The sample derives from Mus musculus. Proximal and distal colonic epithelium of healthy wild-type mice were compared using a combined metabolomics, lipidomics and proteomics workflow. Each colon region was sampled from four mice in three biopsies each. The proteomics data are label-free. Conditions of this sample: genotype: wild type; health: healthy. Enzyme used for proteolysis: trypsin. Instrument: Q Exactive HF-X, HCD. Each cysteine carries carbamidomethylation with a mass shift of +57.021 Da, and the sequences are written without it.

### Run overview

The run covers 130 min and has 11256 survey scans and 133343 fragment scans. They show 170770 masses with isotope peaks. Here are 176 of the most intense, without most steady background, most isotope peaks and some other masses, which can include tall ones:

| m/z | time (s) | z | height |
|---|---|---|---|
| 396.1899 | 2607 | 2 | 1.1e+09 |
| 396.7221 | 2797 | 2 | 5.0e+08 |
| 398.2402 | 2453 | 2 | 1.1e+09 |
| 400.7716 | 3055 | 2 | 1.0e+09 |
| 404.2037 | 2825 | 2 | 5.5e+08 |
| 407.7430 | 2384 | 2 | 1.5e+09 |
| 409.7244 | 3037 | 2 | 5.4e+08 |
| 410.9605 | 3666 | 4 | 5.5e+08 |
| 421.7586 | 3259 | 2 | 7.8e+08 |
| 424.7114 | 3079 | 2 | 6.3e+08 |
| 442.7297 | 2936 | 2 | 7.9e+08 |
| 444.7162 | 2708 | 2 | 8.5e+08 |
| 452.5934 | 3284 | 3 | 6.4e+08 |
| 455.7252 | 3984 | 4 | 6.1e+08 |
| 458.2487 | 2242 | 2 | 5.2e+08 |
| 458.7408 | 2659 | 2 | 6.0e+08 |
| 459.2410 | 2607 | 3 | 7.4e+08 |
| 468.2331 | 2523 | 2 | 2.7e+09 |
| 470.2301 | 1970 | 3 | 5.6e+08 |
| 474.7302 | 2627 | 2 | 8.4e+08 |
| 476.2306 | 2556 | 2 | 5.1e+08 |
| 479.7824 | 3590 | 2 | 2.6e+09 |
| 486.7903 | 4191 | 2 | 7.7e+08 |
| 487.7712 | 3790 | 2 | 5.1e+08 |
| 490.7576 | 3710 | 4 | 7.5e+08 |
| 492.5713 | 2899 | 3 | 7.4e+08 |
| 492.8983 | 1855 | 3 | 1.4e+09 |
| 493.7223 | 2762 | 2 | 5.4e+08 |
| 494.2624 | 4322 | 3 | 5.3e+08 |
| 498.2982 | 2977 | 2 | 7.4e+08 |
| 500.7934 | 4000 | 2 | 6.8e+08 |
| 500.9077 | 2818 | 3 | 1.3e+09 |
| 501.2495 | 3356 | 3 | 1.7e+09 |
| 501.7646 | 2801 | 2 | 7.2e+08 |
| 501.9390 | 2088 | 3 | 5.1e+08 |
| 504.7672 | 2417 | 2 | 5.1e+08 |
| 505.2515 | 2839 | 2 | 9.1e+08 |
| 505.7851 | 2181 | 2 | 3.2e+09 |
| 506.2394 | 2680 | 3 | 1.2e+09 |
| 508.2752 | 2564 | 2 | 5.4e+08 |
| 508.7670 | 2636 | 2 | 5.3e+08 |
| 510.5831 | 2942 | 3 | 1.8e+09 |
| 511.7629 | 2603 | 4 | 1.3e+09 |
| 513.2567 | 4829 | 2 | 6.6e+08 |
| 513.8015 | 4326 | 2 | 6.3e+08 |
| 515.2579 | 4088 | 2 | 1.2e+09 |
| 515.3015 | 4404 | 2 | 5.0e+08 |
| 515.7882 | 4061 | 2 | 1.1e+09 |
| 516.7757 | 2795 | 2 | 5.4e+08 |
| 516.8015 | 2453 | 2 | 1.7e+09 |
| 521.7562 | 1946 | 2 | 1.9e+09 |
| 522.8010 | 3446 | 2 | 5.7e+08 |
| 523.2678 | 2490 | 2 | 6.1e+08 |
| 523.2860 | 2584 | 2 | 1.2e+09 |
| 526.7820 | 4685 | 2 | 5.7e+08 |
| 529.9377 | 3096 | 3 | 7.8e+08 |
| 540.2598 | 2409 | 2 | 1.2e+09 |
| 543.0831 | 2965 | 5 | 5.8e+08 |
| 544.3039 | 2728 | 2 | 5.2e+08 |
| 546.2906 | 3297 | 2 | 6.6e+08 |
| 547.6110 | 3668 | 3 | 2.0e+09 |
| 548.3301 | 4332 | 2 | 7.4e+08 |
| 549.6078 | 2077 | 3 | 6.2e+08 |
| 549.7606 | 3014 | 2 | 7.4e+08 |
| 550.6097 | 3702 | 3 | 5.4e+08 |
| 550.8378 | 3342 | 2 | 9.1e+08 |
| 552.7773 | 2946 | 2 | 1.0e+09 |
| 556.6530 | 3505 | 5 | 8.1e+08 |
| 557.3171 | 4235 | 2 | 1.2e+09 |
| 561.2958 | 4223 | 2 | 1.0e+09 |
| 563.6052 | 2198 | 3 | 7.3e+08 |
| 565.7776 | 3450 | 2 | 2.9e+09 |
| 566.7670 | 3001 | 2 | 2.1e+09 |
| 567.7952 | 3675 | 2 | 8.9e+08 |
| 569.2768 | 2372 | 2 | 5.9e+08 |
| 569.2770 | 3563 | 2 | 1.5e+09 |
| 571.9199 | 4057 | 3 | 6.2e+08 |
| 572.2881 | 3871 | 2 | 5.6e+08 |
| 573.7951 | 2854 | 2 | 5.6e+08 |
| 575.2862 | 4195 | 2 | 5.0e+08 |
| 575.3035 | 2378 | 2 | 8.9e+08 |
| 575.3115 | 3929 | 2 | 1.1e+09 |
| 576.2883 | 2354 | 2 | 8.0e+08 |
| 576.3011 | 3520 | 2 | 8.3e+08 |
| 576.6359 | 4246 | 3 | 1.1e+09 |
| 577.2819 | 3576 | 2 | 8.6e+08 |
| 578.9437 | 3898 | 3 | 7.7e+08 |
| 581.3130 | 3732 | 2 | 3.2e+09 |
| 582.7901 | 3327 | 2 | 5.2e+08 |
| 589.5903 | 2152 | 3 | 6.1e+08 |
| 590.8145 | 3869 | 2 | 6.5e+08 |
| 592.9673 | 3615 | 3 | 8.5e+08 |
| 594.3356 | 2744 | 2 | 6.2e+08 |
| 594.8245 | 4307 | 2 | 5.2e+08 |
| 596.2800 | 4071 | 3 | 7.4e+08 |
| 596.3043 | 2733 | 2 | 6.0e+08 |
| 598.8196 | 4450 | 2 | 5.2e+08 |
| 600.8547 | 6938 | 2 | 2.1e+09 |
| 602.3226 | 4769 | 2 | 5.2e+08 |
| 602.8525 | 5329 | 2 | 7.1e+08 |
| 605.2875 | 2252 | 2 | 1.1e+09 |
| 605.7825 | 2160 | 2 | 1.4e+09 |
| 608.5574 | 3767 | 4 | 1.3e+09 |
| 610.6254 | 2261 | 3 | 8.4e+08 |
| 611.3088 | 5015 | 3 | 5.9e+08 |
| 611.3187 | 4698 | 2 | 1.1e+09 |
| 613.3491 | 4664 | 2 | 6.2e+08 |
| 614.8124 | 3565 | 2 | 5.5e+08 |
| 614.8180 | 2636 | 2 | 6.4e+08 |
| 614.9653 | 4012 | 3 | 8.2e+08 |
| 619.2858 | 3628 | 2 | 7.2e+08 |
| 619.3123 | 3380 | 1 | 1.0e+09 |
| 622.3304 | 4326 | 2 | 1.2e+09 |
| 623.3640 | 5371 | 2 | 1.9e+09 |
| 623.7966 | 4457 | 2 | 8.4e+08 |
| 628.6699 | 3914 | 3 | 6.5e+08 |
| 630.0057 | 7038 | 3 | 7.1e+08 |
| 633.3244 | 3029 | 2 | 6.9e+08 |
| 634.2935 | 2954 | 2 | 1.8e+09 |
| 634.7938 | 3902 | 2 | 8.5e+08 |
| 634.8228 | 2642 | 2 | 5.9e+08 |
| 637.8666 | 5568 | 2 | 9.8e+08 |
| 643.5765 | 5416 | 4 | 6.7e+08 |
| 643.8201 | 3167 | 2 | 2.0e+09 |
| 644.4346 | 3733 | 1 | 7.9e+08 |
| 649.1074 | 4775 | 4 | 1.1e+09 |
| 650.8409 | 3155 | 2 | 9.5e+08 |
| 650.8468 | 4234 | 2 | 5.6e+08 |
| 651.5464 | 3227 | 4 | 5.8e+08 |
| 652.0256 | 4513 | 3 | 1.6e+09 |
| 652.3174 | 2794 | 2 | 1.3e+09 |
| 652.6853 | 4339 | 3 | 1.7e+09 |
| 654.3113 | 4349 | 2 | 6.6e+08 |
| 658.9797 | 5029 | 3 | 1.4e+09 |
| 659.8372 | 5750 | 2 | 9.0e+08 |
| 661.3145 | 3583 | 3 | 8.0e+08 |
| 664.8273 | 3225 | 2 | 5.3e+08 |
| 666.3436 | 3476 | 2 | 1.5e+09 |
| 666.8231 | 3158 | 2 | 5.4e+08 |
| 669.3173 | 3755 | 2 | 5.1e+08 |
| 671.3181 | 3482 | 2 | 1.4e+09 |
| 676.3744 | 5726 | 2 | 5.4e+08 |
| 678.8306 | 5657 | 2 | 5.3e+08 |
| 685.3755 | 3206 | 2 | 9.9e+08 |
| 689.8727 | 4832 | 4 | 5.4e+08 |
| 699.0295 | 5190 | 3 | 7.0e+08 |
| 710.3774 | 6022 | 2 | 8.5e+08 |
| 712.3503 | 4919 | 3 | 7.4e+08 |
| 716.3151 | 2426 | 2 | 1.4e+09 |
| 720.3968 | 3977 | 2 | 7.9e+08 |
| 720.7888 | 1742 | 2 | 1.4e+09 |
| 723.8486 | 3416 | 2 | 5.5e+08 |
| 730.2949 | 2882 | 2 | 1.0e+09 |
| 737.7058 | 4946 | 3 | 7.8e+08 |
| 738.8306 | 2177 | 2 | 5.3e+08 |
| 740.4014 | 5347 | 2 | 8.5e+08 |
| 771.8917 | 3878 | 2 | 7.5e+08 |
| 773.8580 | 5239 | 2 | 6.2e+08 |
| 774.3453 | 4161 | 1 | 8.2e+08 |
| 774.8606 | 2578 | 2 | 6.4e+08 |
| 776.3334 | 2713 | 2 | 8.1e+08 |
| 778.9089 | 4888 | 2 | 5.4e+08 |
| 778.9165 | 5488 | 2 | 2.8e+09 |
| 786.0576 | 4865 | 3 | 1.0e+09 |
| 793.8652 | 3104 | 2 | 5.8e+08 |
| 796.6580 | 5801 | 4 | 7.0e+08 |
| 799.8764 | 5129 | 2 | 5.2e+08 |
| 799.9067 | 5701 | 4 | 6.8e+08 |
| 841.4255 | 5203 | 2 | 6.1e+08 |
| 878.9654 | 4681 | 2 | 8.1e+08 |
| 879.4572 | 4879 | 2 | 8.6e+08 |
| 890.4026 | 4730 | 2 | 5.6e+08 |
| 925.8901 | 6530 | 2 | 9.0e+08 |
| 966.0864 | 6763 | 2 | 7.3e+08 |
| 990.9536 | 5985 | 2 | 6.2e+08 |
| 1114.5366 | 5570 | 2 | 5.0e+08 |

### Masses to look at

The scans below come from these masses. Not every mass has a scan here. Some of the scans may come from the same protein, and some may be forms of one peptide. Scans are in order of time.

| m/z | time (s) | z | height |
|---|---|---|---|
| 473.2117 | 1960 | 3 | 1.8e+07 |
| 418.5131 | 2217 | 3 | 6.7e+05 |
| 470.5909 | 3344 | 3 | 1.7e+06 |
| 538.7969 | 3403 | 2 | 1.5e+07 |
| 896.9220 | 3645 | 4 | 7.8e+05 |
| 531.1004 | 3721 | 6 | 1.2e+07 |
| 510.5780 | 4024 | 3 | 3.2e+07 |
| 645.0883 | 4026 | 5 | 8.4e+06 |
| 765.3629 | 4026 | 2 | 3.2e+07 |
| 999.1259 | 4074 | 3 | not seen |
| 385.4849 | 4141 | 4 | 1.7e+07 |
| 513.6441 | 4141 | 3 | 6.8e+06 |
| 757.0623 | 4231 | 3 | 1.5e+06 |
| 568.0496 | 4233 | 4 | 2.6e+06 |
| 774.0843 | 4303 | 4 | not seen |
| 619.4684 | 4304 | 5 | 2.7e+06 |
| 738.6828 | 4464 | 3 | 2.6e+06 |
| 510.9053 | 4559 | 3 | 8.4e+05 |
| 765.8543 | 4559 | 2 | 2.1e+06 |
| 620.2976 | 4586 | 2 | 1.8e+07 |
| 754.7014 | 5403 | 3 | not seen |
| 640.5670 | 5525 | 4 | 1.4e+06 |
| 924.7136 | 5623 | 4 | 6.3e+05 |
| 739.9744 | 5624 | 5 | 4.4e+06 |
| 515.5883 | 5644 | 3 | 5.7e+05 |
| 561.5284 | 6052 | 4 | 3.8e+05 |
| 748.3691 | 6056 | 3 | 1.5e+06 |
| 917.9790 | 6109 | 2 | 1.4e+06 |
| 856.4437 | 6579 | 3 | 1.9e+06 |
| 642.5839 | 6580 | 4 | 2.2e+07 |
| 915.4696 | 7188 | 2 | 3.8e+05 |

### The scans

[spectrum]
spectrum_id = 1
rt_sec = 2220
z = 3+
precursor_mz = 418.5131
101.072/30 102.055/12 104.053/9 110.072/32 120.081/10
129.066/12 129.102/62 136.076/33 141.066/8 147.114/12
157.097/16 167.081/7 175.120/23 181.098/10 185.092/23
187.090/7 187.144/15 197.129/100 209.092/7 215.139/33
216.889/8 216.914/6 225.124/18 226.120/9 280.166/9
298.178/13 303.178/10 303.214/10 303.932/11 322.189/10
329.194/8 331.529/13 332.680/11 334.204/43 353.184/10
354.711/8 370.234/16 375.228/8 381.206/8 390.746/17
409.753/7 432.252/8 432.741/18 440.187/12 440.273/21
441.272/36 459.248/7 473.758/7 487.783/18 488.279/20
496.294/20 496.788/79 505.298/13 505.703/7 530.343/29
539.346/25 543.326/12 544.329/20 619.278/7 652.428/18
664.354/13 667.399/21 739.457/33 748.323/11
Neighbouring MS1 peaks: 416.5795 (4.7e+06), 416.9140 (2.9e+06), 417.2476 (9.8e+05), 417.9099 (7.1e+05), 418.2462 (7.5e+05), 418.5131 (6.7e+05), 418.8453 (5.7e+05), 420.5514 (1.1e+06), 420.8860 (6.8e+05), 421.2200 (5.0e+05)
Putative IDs: {"DKMMECHFR": "90%"}
Matched peaks:
175.120,y1
322.189,y2
459.248,y3
619.278,y4
748.323,y5
440.187,y6 2+
505.703,y7 2+
226.120,b2-H2O
102.055,imm. E
104.053,imm. M
110.072,imm. H
120.081,imm. F

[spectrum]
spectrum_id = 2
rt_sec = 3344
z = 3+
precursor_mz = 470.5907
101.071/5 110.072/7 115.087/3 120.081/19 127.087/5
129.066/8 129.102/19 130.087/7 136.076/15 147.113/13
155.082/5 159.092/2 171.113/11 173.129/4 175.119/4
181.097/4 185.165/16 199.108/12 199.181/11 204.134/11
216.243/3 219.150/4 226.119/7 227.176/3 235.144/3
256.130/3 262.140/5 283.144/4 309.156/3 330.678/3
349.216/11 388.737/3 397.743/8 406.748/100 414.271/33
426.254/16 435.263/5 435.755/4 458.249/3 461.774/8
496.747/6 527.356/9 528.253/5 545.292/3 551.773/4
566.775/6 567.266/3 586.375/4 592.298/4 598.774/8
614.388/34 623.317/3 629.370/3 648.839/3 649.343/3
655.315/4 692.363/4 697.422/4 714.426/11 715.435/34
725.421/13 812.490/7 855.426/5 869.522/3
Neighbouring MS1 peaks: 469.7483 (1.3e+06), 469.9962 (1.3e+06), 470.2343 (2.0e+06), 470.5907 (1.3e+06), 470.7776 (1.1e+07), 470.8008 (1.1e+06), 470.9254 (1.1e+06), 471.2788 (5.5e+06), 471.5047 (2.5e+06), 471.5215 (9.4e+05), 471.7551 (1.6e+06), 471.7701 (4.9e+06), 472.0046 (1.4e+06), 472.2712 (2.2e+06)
Putative IDs: {"ILKHEGFGAFYK": "90%"}
Matched peaks:
147.113,y1
528.253,y9 2+
592.298,y10 2+
648.839,y11 2+
227.176,b2
129.102,y1-H2O
130.087,y1-NH3
256.130,y4-NH3 2+
623.317,b11-H2O 2+
199.181,a2
110.072,imm. H
120.081,imm. F
136.076,imm. Y
649.343,y11 2+ isotope
Looks chimeric with: AGPTSLPLGK (2+, m/z 470.78): b2 129.066, y2 204.134, b3 226.119, y4 414.271, y5 527.356, y6 614.388, y7 715.435, y8 812.490

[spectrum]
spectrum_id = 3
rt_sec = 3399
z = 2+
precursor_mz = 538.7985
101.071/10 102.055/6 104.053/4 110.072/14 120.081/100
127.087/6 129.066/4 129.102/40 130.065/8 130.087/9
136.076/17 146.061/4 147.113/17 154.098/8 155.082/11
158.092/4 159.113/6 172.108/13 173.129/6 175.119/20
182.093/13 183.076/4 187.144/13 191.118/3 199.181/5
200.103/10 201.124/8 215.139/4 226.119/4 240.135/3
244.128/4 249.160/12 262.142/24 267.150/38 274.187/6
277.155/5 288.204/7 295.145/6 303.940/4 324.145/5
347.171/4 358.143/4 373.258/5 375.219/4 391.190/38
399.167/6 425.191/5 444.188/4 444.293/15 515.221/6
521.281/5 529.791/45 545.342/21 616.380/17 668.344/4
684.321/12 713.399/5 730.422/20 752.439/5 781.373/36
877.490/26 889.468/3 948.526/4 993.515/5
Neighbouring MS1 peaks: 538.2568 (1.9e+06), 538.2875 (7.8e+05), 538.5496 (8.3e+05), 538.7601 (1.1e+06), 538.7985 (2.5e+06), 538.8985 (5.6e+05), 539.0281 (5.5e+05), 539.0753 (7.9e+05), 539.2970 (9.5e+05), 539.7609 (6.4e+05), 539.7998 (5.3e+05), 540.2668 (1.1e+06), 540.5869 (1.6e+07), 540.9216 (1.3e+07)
Putative IDs: {"QAFNATAVVR": "99%"}
Matched peaks:
175.119,y1
274.187,y2
373.258,y3
444.293,y4
545.342,y5
616.380,y6
730.422,y7
877.490,y8
948.526,y9
200.103,b2
347.171,b3
158.092,y1-NH3
713.399,y7-NH3
182.093,b2-H2O
183.076,b2-NH3
444.188,b4-NH3
515.221,b5-NH3
101.071,a1
172.108,a2
529.791,prec-H2O 2+
226.119,internal ATA-H2O
244.128,internal ATA
120.081,imm. F

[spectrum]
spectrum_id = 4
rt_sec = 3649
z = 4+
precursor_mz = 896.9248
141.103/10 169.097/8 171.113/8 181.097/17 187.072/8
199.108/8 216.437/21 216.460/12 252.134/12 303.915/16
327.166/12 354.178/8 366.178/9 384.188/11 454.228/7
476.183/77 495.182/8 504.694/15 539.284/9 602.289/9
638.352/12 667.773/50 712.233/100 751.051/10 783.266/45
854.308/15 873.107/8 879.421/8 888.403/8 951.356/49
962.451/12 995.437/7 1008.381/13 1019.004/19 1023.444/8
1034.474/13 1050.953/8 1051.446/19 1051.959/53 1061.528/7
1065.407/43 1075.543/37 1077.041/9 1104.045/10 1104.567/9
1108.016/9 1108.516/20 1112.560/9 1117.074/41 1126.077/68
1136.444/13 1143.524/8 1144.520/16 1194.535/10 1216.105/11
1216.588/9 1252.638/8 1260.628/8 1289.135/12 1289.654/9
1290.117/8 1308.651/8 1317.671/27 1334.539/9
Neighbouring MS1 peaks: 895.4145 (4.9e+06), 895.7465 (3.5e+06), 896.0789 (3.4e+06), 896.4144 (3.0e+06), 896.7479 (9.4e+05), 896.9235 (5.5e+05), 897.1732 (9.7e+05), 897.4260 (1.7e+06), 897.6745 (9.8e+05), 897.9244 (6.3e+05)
Putative IDs: {"KLQLGTSQEGQGQTGSHGELLTPTAGGPAAGCCCR": "90%"}
Matched peaks:
495.182,y3
712.233,y5
783.266,y6
854.308,y7
951.356,y8
476.183,y8 2+
1008.381,y9
504.694,y9 2+
1065.407,y10
1136.444,y11
1334.539,y13
667.773,y13 2+
962.451,b19 2+
1019.004,b20 2+
1075.543,b21 2+
1126.077,b22 2+
751.051,b22 3+
1260.628,b25 2+
1289.135,b26 2+
1317.671,b27 2+
1117.074,b22-H2O 2+
1216.105,b24-H2O 2+
1216.588,b24-NH3 2+
1308.651,b27-H2O 2+
141.103,internal PA-CO
169.097,internal PA
171.113,internal LG
181.097,internal TP-H2O
187.072,internal EG
199.108,internal TP
327.166,internal PTAG
384.188,internal PTAGG

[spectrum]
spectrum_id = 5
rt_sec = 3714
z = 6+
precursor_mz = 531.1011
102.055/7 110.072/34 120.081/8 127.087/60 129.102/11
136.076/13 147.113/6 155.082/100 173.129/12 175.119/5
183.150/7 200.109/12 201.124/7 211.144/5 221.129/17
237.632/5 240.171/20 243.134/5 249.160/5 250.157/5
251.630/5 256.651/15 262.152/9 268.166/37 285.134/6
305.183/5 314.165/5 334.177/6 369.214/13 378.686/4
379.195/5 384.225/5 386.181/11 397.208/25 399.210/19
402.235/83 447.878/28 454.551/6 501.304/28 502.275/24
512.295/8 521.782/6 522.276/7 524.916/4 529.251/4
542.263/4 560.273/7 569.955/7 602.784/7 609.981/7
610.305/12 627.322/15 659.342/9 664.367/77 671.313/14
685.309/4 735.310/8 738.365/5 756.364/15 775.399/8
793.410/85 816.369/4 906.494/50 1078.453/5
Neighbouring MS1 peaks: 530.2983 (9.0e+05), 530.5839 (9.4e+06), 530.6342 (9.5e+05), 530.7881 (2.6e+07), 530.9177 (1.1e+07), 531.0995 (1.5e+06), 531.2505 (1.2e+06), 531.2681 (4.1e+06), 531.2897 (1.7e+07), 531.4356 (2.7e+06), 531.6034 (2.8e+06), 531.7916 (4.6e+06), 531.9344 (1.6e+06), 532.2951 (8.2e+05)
Putative IDs: {"HVAGHYISPFHDIPLKADCKEEHDIPR": "60%"}
Matched peaks:
175.119,y1
685.309,y11 2+
569.955,y14 3+
251.630,b5 2+
454.551,b12 3+
102.055,imm. E
110.072,imm. H
120.081,imm. F
136.076,imm. Y
Looks chimeric with: GPLEYVPSAK (2+, m/z 530.79): y1 147.113, b2 155.082, b3 268.166, y3 305.183, b4 397.208, y4 402.235, y5 501.304, b5 560.273, b6 659.342, y6 664.367, y7 793.410, y8 906.494

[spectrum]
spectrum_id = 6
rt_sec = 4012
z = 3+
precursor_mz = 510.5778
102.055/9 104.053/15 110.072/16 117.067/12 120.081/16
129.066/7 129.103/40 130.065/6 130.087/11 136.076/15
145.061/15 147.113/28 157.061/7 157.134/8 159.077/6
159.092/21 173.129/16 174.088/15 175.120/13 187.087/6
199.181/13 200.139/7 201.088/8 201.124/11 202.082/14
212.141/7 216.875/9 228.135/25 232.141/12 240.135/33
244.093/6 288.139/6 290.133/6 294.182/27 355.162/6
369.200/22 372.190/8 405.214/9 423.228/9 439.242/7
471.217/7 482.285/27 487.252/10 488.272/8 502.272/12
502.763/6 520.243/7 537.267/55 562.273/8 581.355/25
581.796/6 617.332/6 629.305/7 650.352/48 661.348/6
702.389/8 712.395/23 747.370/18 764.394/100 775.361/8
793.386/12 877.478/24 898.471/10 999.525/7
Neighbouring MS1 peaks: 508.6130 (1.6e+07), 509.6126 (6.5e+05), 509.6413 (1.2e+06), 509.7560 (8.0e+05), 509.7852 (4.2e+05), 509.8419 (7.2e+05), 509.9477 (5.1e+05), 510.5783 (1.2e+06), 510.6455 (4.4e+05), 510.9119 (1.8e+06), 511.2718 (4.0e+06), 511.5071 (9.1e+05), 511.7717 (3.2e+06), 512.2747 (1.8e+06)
Putative IDs: {"NSAEETWMVIHGR": "99%"}
Matched peaks:
175.120,y1
232.141,y2
369.200,y3
482.285,y4
581.355,y5
712.395,y6
898.471,y7
999.525,y8
629.305,y10 2+
202.082,b2
174.088,a2
102.055,imm. E
104.053,imm. M
110.072,imm. H
159.092,imm. W

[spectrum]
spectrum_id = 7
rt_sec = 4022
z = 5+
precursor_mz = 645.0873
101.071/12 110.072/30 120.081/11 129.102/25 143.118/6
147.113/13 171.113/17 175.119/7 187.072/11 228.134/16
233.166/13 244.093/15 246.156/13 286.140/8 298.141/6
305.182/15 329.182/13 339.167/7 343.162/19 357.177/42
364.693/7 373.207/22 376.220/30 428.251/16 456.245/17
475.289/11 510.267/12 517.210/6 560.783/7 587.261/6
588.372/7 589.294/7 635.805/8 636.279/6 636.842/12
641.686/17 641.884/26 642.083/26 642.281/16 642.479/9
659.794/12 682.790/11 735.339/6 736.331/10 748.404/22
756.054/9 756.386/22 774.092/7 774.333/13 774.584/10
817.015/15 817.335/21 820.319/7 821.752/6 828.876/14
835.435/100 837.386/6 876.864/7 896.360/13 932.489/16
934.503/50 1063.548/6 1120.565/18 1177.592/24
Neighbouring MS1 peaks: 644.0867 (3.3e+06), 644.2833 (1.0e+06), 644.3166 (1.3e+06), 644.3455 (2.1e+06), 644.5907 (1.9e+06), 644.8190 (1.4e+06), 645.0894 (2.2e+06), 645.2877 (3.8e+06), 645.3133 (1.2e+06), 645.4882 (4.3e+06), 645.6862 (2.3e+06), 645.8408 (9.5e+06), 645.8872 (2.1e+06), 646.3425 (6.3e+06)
Putative IDs: {"KCDKGAISCVNVHICDSPFHCTMEEAR": "90%"}
Matched peaks:
175.119,y1
246.156,y2
736.331,y6
896.360,y7
517.210,y8 2+
682.790,y11 2+
820.319,y13 2+
876.864,y14 2+
817.015,y20 3+
286.140,b5-H2O 2+
641.686,prec-NH3 5+
110.072,imm. H
120.081,imm. F
641.884,prec-NH3 5+ isotope
642.083,prec-NH3 5+ 2nd isotope
642.281,prec-NH3 5+ 3rd isotope
Looks chimeric with: LGGEVSCLVAGTK (2+, m/z 645.84): y1 147.113, b2 171.113, b3 228.134, y3 305.182, b4 357.177, y4 376.220, b5 456.245, y5 475.289, y6 588.372, y7 748.404, y8 835.435, y9 934.503, y10 1063.548, y11 1120.565, y12 1177.592

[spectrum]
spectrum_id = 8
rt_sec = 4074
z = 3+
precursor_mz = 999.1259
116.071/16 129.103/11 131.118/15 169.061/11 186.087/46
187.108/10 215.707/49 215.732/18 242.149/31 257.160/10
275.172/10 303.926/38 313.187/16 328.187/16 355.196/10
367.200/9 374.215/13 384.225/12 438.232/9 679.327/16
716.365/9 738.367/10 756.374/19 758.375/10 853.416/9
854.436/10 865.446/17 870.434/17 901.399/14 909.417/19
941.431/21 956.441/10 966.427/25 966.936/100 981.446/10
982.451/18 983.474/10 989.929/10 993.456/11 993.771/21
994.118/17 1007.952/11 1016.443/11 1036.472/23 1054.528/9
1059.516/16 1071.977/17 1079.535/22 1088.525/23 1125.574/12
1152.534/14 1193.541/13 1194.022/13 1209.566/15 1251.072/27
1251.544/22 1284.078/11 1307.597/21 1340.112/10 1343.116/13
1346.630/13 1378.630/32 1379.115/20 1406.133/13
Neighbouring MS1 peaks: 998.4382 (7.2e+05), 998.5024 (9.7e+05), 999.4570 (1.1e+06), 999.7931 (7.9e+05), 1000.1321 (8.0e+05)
Putative IDs: {"GQMNFNADSSQHKDENIDVAENLYQK": "90%"}
Matched peaks:
275.172,y2
438.232,y3
865.446,y7
1079.535,y9
1059.516,y18 2+
1152.534,y20 2+
1209.566,y21 2+
1340.112,y23 2+
186.087,b2
1016.443,b18 2+
129.103,y1-H2O
257.160,y2-H2O
169.061,b2-NH3
993.456,prec-NH3 3+

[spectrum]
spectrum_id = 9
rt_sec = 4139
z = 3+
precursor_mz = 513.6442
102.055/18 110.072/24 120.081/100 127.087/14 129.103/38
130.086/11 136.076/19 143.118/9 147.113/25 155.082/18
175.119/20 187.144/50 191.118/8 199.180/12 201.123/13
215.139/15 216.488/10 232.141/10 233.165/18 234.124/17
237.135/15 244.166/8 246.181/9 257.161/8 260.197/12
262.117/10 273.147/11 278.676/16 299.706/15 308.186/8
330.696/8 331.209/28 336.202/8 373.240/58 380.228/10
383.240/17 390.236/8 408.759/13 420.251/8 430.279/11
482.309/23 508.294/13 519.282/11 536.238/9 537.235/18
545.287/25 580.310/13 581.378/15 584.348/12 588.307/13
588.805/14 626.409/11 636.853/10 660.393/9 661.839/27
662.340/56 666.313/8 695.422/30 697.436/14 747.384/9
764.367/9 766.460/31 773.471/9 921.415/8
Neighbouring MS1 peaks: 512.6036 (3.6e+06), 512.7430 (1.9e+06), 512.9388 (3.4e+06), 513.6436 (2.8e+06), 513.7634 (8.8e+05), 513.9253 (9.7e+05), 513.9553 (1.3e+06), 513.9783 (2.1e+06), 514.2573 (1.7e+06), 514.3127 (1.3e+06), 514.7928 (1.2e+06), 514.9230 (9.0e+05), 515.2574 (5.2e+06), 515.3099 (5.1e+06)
Putative IDs: {"RKLDLFANVVHVK": "99%"}
Matched peaks:
147.113,y1
246.181,y2
383.240,y3
482.309,y4
581.378,y5
695.422,y6
766.460,y7
257.161,b4 2+
773.471,b6
129.103,y1-H2O
130.086,y1-NH3
336.202,internal VVH
110.072,imm. H
120.081,imm. F

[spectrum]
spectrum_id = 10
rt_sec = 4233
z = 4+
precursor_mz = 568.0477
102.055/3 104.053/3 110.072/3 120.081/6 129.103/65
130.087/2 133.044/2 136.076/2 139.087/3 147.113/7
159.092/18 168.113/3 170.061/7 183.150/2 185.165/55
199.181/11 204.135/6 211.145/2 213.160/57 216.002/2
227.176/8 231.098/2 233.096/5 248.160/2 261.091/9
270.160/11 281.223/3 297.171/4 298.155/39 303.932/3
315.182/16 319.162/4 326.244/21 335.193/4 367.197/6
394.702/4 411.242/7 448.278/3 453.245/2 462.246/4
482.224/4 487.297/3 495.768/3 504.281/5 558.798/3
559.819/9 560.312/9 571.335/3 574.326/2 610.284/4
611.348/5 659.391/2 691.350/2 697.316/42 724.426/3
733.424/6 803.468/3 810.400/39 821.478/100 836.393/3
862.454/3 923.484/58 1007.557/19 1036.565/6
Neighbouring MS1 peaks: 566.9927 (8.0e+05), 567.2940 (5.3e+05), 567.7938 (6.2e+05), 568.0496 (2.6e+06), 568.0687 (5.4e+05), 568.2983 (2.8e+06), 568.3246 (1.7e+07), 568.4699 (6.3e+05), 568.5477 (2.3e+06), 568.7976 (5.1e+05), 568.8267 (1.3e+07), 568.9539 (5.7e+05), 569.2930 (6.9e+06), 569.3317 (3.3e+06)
Putative IDs: {"MEIATEEPLNPIKQDIKN(+0.98)GK": "85%"}
Matched peaks:
147.113,y1
204.135,y2
319.162,y3
571.335,y10 2+
733.424,y13 2+
261.091,b2
129.103,y1-H2O
130.087,y1-NH3
233.096,a2
102.055,imm. E
104.053,imm. M

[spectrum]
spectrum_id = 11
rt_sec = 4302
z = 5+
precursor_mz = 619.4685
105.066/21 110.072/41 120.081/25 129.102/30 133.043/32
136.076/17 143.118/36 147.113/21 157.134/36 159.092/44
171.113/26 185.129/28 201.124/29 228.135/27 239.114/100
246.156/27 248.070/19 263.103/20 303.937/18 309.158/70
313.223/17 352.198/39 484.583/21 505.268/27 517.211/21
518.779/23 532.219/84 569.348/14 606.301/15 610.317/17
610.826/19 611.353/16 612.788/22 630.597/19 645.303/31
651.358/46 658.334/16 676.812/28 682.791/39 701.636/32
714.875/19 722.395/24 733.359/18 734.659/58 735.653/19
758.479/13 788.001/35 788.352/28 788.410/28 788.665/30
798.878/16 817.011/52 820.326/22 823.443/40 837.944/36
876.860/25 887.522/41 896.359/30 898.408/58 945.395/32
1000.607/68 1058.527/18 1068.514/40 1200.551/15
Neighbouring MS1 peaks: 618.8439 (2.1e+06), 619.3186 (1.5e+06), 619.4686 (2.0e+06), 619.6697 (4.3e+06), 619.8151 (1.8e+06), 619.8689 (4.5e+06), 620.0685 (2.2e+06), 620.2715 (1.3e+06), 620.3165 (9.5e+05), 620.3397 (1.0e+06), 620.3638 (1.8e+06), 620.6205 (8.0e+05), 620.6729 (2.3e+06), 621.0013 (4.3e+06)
Compared with scan 7, the neutral mass is about 128.09 Da lighter. The peaks in common include scan 7's y2, y7, y8 2+, y11 2+, y13 2+, y14 2+ and y20 3+.
Putative IDs: {"CDKGAISCVNVHICDSPFHCTMEEAR": "90%"}
Matched peaks:
246.156,y2
896.359,y7
517.211,y8 2+
682.791,y11 2+
820.326,y13 2+
876.860,y14 2+
945.395,y15 2+
630.597,y15 3+
701.636,y17 3+
734.659,y18 3+
788.001,y19 3+
817.011,y20 3+
532.219,b5
645.303,b6
133.043,a1
248.070,a2
110.072,imm. H
120.081,imm. F
Looks chimeric with: THIETVINALK (2+, m/z 619.86): y1 147.113, b2 239.114, b3 352.198, y7 758.479, y8 887.522, y9 1000.607

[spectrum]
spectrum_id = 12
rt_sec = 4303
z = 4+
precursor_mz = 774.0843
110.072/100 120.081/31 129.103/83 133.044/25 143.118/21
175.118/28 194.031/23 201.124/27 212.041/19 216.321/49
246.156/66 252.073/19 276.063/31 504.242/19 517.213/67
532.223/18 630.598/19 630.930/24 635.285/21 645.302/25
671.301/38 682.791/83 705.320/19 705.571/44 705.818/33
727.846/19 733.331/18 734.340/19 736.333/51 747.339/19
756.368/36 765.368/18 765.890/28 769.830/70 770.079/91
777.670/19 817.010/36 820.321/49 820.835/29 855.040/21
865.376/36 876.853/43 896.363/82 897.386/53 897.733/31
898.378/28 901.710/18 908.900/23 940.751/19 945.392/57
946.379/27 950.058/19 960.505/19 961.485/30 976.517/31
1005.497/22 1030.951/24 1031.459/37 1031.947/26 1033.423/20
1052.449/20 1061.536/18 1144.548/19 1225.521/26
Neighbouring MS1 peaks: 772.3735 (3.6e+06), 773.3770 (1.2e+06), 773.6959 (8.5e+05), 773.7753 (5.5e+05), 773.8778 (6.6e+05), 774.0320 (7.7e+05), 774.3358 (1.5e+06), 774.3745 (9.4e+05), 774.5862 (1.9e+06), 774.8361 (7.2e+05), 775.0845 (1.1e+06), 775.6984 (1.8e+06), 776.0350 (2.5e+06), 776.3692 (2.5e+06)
Same neutral mass as scan 11, at another charge and at about the same time. Recurring here: scan 11's y7, y8 2+, y11 2+, y13 2+, y14 2+, y15 2+, y15 3+ and y20 3+.
Putative IDs: {"CDKGAISCVNVHICDSPFHCTMEEAR": "99%"}
Matched peaks:
175.118,y1
246.156,y2
504.242,y4
635.285,y5
736.333,y6
896.363,y7
1033.423,y8
517.213,y8 2+
682.791,y11 2+
820.321,y13 2+
876.853,y14 2+
945.392,y15 2+
630.598,y15 3+
817.010,y20 3+
897.386,y23 3+
705.320,y24 4+
276.063,b2
532.223,b5
645.302,b6
671.301,b12 2+
727.846,b13 2+
865.376,b15 2+
908.900,b16 2+
1030.951,b18 2+
733.331,b19 3+
950.058,b24 3+
133.044,a1
769.830,prec-NH3 4+
201.124,internal IS
110.072,imm. H
120.081,imm. F
630.930,y15 3+ isotope
705.571,y24 4+ isotope
705.818,y24 4+ 2nd isotope
770.079,prec-NH3 4+ isotope
1031.459,b18 2+ isotope

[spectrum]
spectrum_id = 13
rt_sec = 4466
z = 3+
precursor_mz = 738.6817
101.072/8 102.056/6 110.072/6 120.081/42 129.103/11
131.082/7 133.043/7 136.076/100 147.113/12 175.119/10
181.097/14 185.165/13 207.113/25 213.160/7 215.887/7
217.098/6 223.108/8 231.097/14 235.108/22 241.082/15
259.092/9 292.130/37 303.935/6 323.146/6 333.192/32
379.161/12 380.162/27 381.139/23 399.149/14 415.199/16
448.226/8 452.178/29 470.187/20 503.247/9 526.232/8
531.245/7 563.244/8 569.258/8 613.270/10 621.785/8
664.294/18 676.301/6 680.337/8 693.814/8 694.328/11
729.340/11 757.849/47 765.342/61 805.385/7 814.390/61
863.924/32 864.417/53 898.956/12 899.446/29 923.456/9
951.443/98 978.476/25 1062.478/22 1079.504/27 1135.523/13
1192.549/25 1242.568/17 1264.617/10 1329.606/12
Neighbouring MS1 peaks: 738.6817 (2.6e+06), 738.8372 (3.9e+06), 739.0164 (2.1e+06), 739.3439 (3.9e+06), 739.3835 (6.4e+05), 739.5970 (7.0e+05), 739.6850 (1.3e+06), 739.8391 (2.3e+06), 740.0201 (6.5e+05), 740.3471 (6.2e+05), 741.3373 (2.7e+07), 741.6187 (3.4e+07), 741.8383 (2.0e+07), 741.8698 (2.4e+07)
Putative IDs: {"EEGTAVLGAGHGPDTEEEFLR": "99%"}
Matched peaks:
175.119,y1
923.456,y7
1135.523,y9
1192.549,y10
1329.606,y11
693.814,y12 2+
729.340,y13 2+
757.849,y14 2+
814.390,y15 2+
863.924,y16 2+
899.446,y17 2+
978.476,y19 2+
259.092,b2
1079.504,b12
805.385,y6-NH3
241.082,b2-H2O
399.149,b4-H2O
470.187,b5-H2O
569.258,b6-H2O
102.056,a1
231.097,a2
323.146,internal GAGH
110.072,imm. H
120.081,imm. F
Looks chimeric with: FSYQSVTTDDWK (2+, m/z 738.84): y1 147.113, b2 235.108, y2 333.192, b4 526.232, y4 563.244, y5 664.294, y6 765.342, y8 951.443, y10 1242.568

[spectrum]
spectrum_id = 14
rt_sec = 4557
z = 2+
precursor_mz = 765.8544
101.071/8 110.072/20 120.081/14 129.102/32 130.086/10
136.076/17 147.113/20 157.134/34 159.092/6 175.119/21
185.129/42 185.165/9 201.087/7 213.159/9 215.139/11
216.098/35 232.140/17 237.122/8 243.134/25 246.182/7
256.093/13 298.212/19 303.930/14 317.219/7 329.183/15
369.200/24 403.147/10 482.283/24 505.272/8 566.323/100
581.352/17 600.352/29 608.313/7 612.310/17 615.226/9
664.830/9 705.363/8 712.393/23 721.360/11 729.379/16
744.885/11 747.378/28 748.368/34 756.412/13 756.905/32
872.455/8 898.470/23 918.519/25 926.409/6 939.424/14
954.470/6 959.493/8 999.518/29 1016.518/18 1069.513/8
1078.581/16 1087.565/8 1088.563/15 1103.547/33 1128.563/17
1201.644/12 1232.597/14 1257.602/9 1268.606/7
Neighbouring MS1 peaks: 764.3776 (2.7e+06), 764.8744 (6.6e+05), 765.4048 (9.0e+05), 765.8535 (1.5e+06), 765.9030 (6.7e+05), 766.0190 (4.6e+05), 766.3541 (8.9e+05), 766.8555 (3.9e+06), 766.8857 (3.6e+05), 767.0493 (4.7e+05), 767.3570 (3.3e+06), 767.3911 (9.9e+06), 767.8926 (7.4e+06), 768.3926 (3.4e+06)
Compared with scan 6, this peptide measures about 0.98 Da heavier. Recurring here: scan 6's y1, y2, y3, y4, y5, y6, y7 and y8.
Putative IDs: {"N(+0.98)SAEETWMVIHGR": "98%"}
Matched peaks:
175.119,y1
232.140,y2
369.200,y3
482.283,y4
581.352,y5
712.393,y6
898.470,y7
999.518,y8
1128.563,y9
1257.602,y10
664.830,y11 2+
403.147,b4
256.093,b3-H2O
615.226,b6-H2O
110.072,imm. H
159.092,imm. W

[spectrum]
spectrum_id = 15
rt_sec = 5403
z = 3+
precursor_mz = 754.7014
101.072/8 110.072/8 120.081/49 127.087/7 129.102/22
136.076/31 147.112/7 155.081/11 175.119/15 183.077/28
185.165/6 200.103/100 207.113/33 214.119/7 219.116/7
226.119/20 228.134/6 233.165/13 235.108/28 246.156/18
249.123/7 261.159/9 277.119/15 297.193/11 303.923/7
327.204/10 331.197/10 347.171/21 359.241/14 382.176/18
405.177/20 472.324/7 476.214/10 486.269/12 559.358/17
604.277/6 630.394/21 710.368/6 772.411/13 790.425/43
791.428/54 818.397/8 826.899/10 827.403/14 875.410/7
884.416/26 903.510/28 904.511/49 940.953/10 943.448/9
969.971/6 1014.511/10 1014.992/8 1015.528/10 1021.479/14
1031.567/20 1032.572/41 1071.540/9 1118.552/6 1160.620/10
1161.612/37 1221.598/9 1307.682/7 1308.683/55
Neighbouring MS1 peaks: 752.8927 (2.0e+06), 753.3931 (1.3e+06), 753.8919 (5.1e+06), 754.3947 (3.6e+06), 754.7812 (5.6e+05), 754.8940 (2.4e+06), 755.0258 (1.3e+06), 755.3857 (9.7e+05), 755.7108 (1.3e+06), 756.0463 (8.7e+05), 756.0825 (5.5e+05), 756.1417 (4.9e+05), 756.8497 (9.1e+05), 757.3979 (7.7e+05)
Putative IDs: {"AYFLDGTSSVTVHSMFTSPSK": "90%"}
Matched peaks:
147.112,y1
331.197,y3
884.416,y8
1021.479,y9
1221.598,y11
826.899,y16 2+
940.953,y18 2+
235.108,b2
382.176,b3
129.102,y1-H2O
818.397,y16-NH3 2+
875.410,y17-H2O 2+
207.113,a2
110.072,imm. H
120.081,imm. F
136.076,imm. Y
827.403,y16 2+ isotope
Looks chimeric with: AQFEQLCASLLAR (2+, m/z 753.89): y1 175.119, b2 200.103, y2 246.156, b3 347.171, y3 359.241, y4 472.324, b4 476.214, y5 559.358, b5 604.277, y6 630.394, y7 790.425, y8 903.510, y9 1031.567, y11 1307.682

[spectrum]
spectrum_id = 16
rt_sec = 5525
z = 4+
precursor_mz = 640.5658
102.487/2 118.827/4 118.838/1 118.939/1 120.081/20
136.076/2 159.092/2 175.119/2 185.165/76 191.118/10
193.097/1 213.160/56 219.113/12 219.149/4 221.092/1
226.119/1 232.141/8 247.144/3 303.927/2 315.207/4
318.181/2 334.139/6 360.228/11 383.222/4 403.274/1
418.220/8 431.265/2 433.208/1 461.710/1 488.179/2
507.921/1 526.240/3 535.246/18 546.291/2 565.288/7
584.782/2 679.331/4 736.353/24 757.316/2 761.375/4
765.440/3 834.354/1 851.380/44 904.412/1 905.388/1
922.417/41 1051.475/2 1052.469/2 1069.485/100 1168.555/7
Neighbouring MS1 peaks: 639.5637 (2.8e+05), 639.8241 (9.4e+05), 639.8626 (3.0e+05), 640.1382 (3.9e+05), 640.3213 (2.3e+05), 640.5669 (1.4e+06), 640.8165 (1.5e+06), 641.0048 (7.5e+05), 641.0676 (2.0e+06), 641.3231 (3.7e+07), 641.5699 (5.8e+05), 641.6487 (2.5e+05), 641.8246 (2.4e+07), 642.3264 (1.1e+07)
Putative IDs: {"GYIWNYGALPQTWEDPHLRDK": "60%"}
Matched peaks:
765.440,y6
383.222,y6 2+
761.375,y12 2+
507.921,y12 3+
221.092,b2
193.097,a2
136.076,imm. Y
159.092,imm. W
Looks chimeric with: IVFADGNFWGR (2+, m/z 641.32): y1 175.119, b2 213.160, y2 232.141, b3 360.228, y3 418.220, b4 431.265, b5 546.291, y4 565.288, y5 679.331, y6 736.353, y7 851.380, y8 922.417, y9 1069.485, y10 1168.555

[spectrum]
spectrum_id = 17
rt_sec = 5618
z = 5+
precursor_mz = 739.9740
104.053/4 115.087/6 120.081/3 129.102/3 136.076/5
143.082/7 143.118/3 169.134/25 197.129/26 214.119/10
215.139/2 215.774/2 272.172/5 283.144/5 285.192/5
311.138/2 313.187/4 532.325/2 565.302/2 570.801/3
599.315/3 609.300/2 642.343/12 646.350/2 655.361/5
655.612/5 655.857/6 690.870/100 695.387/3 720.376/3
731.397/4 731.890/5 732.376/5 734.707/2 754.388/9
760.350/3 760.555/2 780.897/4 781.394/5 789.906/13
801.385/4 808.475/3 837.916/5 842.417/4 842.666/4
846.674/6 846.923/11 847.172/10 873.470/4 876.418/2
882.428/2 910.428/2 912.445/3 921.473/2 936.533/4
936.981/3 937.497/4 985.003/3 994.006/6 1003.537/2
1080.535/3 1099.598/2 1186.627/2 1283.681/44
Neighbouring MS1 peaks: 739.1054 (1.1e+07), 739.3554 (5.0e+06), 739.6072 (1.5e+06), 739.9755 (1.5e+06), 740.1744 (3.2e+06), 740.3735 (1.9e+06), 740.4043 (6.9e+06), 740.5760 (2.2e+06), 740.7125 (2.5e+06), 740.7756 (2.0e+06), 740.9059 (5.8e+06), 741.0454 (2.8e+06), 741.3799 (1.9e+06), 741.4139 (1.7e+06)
Putative IDs: {"AAAVPVEFKEHHLSEVQNMASEEKLEQVLSSMK": "90%"}
Matched peaks:
565.302,y5
921.473,y8
646.350,y11 2+
754.388,y13 2+
789.906,y14 2+
912.445,y16 2+
143.082,b2
214.119,b3
313.187,b4
936.981,b17 2+
994.006,b18 2+
129.102,y1-H2O
780.897,y14-H2O 2+
781.394,y14-NH3 2+
985.003,b18-H2O 2+
115.087,a2
285.192,a4
104.053,imm. M
120.081,imm. F
Looks chimeric with: VPPSYQLYFIPR (2+, m/z 740.40): b2 197.129, y2 272.172, y4 532.325, y5 695.387, y6 808.475, y7 936.533, y8 1099.598, y9 1186.627, y10 1283.681

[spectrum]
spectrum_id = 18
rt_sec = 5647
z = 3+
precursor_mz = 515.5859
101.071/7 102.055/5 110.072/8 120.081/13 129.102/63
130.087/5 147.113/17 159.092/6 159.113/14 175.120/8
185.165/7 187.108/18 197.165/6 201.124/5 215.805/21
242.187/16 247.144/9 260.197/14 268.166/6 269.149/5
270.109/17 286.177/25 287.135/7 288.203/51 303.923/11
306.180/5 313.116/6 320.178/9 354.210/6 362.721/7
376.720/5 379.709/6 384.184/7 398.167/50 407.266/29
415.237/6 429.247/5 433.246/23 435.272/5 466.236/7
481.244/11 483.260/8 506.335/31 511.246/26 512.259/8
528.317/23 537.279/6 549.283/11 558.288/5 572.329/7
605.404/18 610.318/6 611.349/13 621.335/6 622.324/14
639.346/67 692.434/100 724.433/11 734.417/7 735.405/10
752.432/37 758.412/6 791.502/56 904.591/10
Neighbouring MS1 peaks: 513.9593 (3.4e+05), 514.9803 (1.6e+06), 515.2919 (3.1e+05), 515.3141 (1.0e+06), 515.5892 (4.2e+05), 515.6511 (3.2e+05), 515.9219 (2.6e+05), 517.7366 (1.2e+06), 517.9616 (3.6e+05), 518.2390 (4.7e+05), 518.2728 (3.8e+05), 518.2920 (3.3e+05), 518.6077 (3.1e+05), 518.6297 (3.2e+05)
Putative IDs: {"ESNVEEVWHFLR": "90%"}
Matched peaks:
175.120,y1
288.203,y2
435.272,y3
572.329,y4
758.412,y5
379.709,y5 2+
429.247,y6 2+
558.288,y8 2+
549.283,y8-H2O 2+
313.116,b3-H2O
102.055,a1
110.072,imm. H
120.081,imm. F
159.092,imm. W
Looks chimeric with: KIPGDQIVSVVFIK (3+, m/z 514.98): y1 147.113, b2 242.187, y2 260.197, y3 407.266, y4 506.335, y5 605.404, b6 639.346, y6 692.434, b7 752.432, y7 791.502, y8 904.591

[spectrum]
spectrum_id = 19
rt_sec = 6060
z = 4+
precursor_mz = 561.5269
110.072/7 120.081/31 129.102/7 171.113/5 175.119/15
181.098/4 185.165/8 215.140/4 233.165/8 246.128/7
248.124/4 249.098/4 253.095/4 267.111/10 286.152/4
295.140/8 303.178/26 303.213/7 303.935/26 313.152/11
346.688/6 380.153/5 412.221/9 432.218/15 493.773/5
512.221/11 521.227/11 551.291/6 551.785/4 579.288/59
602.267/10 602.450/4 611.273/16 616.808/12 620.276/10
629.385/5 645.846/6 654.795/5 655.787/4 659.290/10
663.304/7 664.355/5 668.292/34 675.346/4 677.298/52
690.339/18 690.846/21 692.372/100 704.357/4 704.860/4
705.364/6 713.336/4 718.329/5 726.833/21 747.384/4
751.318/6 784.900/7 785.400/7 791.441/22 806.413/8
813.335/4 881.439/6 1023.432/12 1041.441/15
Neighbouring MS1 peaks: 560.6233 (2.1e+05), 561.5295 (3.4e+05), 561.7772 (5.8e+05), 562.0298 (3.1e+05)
Putative IDs: {"EHDFFHLDPTNVVLFEQR": "99%"}
Matched peaks:
175.119,y1
303.178,y2
432.218,y3
579.288,y4
692.372,y5
346.688,y5 2+
791.441,y6
705.364,y17 3+
267.111,b2
813.335,b6
1041.441,b8
521.227,b8 2+
620.276,b10 2+
677.298,b11 2+
726.833,b12 2+
690.339,b17 3+
286.152,y2-NH3
675.346,y5-NH3
493.773,y8-H2O 2+
249.098,b2-H2O
1023.432,b8-H2O
512.221,b8-H2O 2+
611.273,b10-H2O 2+
668.292,b11-H2O 2+
718.329,b12-NH3 2+
253.095,internal HD
295.140,internal PTN-H2O
313.152,internal PTN
412.221,internal PTNV
110.072,imm. H
120.081,imm. F

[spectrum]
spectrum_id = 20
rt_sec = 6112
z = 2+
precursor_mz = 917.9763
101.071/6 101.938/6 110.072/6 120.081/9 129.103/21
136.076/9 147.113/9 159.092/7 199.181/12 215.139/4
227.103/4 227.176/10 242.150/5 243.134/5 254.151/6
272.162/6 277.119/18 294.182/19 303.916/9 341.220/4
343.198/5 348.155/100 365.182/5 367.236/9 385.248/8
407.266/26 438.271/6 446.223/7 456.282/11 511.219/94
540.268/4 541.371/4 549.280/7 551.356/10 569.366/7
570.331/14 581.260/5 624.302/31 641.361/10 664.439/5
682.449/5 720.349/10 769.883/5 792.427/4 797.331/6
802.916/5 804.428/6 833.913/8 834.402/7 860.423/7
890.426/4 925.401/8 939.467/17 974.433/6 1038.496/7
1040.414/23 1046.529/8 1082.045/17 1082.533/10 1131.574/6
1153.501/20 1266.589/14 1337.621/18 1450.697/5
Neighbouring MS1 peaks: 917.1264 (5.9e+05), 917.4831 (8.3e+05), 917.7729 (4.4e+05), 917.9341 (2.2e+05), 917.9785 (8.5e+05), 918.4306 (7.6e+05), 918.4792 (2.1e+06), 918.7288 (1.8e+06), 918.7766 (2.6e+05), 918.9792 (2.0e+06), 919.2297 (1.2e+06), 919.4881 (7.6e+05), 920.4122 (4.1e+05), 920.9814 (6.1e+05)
Putative IDs: {"ILGTLALIDQSETDW(+31.99)K": "90%"}
Matched peaks:
147.113,y1
365.182,y2
581.260,y4
797.331,y6
1040.414,y8
1153.501,y9
1266.589,y10
1337.621,y11
1450.697,y12
227.176,b2
385.248,b4
569.366,b6
682.449,b7
129.103,y1-H2O
348.155,y2-NH3
367.236,b4-H2O
551.356,b6-H2O
664.439,b7-H2O
199.181,a2
541.371,a6
254.151,internal LGT-H2O
272.162,internal LGT
343.198,internal GTLA
101.071,imm. Q
159.092,imm. W

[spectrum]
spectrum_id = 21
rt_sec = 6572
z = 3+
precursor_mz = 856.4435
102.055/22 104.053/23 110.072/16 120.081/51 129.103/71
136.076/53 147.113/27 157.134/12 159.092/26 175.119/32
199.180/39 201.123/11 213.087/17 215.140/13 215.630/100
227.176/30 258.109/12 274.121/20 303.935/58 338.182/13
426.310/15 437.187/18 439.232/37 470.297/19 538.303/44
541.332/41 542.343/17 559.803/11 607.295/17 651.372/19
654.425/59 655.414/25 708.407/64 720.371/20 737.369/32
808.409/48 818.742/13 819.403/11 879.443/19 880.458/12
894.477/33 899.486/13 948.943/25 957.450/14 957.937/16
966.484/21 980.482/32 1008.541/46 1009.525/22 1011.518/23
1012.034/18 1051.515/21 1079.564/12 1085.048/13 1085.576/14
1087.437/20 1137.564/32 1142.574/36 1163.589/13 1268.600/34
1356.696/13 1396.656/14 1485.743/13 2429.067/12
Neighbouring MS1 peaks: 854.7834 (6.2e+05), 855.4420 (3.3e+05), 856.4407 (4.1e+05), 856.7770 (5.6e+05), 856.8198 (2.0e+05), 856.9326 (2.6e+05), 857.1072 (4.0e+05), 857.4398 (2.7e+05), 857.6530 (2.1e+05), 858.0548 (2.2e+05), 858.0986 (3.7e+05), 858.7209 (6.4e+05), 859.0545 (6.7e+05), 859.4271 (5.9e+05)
Putative IDs: {"LDKIAIPDFGTGAMENWGLVTYR": "90%"}
Matched peaks:
175.119,y1
338.182,y2
439.232,y3
538.303,y4
651.372,y5
708.407,y6
894.477,y7
1008.541,y8
1137.564,y9
1268.600,y10
1396.656,y12
957.450,y17 2+
818.742,y22 3+
470.297,b4
541.332,b5
654.425,b6
948.943,y17-NH3 2+
201.123,a2
213.087,internal PD
426.310,internal KIAI
102.055,imm. E
104.053,imm. M
120.081,imm. F
136.076,imm. Y
159.092,imm. W

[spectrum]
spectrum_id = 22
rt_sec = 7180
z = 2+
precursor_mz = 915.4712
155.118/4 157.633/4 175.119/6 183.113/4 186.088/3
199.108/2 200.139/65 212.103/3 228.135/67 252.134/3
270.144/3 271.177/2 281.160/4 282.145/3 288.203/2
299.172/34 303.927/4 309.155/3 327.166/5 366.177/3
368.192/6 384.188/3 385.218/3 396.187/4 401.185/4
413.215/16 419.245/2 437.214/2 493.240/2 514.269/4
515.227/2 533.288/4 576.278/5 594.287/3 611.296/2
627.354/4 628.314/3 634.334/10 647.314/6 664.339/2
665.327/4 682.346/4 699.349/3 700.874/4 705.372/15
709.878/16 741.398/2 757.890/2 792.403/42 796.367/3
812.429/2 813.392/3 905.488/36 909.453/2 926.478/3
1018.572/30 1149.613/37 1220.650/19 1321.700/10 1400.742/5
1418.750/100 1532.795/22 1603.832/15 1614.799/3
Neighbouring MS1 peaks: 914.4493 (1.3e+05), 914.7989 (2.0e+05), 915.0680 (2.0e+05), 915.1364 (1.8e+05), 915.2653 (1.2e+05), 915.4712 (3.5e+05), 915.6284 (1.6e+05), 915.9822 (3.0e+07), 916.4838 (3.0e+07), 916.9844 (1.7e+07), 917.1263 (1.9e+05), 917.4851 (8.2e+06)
Putative IDs: {"NIAN(-17.03)P(+15.99)TAMLLSATNMLR": "35%", "NIAN(-17.03)PTAM(+15.99)LLSATNMLR": "10%"}
Positional isomers that this scan does not fully resolve.
Matched peaks, taking the likeliest candidate:
175.119,y1
288.203,y2
419.245,y3
533.288,y4
634.334,y5
705.372,y6
792.403,y7
905.488,y8
1018.572,y9
1149.613,y10
1220.650,y11
1321.700,y12
228.135,b2
299.172,b3
396.187,b4
281.160,b3-H2O
282.145,b3-NH3
200.139,a2
271.177,a3
368.192,a4

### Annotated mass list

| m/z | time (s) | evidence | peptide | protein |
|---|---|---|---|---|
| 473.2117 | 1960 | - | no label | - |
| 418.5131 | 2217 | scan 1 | DKMMECHFR | Trmu |
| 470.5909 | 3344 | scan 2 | ILKHEGFGAFYK | Slc25a24 |
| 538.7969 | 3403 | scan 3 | QAFNATAVVR | Camk1 (or a close relative) |
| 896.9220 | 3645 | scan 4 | KLQLGTSQEGQGQTGSHGELLTPTAGGPAAGCCCR | Camk1 |
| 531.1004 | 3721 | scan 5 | HVAGHYISPFHDIPLKADCKEEHDIPR (uncertain) | Ppa2, if the peptide is right |
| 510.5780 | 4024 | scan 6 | NSAEETWMVIHGR | Cyb5b |
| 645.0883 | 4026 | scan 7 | KCDKGAISCVNVHICDSPFHCTMEEAR | Ppa2 |
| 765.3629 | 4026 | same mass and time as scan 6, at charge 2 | NSAEETWMVIHGR | Cyb5b |
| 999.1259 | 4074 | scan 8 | GQMNFNADSSQHKDENIDVAENLYQK | C1galt1 |
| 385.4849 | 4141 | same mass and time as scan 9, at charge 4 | RKLDLFANVVHVK | Idh3b |
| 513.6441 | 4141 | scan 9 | RKLDLFANVVHVK | Idh3b |
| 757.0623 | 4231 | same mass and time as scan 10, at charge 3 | MEIATEEPLNPIKQDIKN(+0.98)GK | Ppa2 |
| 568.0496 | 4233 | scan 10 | MEIATEEPLNPIKQDIKN(+0.98)GK | Ppa2 |
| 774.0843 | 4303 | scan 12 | CDKGAISCVNVHICDSPFHCTMEEAR | Ppa2 |
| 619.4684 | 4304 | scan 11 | CDKGAISCVNVHICDSPFHCTMEEAR | Ppa2 |
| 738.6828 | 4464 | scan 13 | EEGTAVLGAGHGPDTEEEFLR | Fam98c |
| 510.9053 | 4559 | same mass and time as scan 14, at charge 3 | N(+0.98)SAEETWMVIHGR | Cyb5b |
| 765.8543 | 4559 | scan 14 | N(+0.98)SAEETWMVIHGR | Cyb5b |
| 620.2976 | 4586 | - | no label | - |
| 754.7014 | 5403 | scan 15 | AYFLDGTSSVTVHSMFTSPSK | Cd109 |
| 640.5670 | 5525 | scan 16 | GYIWNYGALPQTWEDPHLRDK (uncertain) | Ppa2, if the peptide is right |
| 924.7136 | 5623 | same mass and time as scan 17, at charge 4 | AAAVPVEFKEHHLSEVQNMASEEKLEQVLSSMK | Idh3b |
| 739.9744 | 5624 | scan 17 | AAAVPVEFKEHHLSEVQNMASEEKLEQVLSSMK | Idh3b |
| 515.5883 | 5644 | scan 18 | ESNVEEVWHFLR | a variant or close relative of Ppa2 |
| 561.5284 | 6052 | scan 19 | EHDFFHLDPTNVVLFEQR | Uap1l1 |
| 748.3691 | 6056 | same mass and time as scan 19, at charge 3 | EHDFFHLDPTNVVLFEQR | Uap1l1 |
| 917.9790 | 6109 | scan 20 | ILGTLALIDQSETDW(+31.99)K | Ppa2 |
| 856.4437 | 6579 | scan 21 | LDKIAIPDFGTGAMENWGLVTYR | Enpep |
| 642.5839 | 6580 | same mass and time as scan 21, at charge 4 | LDKIAIPDFGTGAMENWGLVTYR | Enpep |
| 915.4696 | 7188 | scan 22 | NIAN(-17.03)P(+15.99)TAMLLSATNMLR (only a guess) | Idh3b, if the peptide is right |

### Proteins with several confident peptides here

- Scans 3 and 4: 2 peptides of Calcium/calmodulin-dependent protein kinase type 1 (Camk1, Q91YS8). These scans cover residues 305-314 and 318-352 of its 374 residues. 1 of the peptides could also come from a close relative.
- Scans 7, 10, 11, 12, 18 and 20: 5 peptides of Inorganic pyrophosphatase 2, mitochondrial (Ppa2, Q91VM9) or of its close relatives. Scans 5 and 16 may belong here too.
- Scans 9 and 17: 2 peptides of Isocitrate dehydrogenase [NAD] subunit, mitochondrial (Idh3b, Q91VA7). These scans cover residues 72-104 and 133-145 of its 384 residues. Scan 22 may belong here too.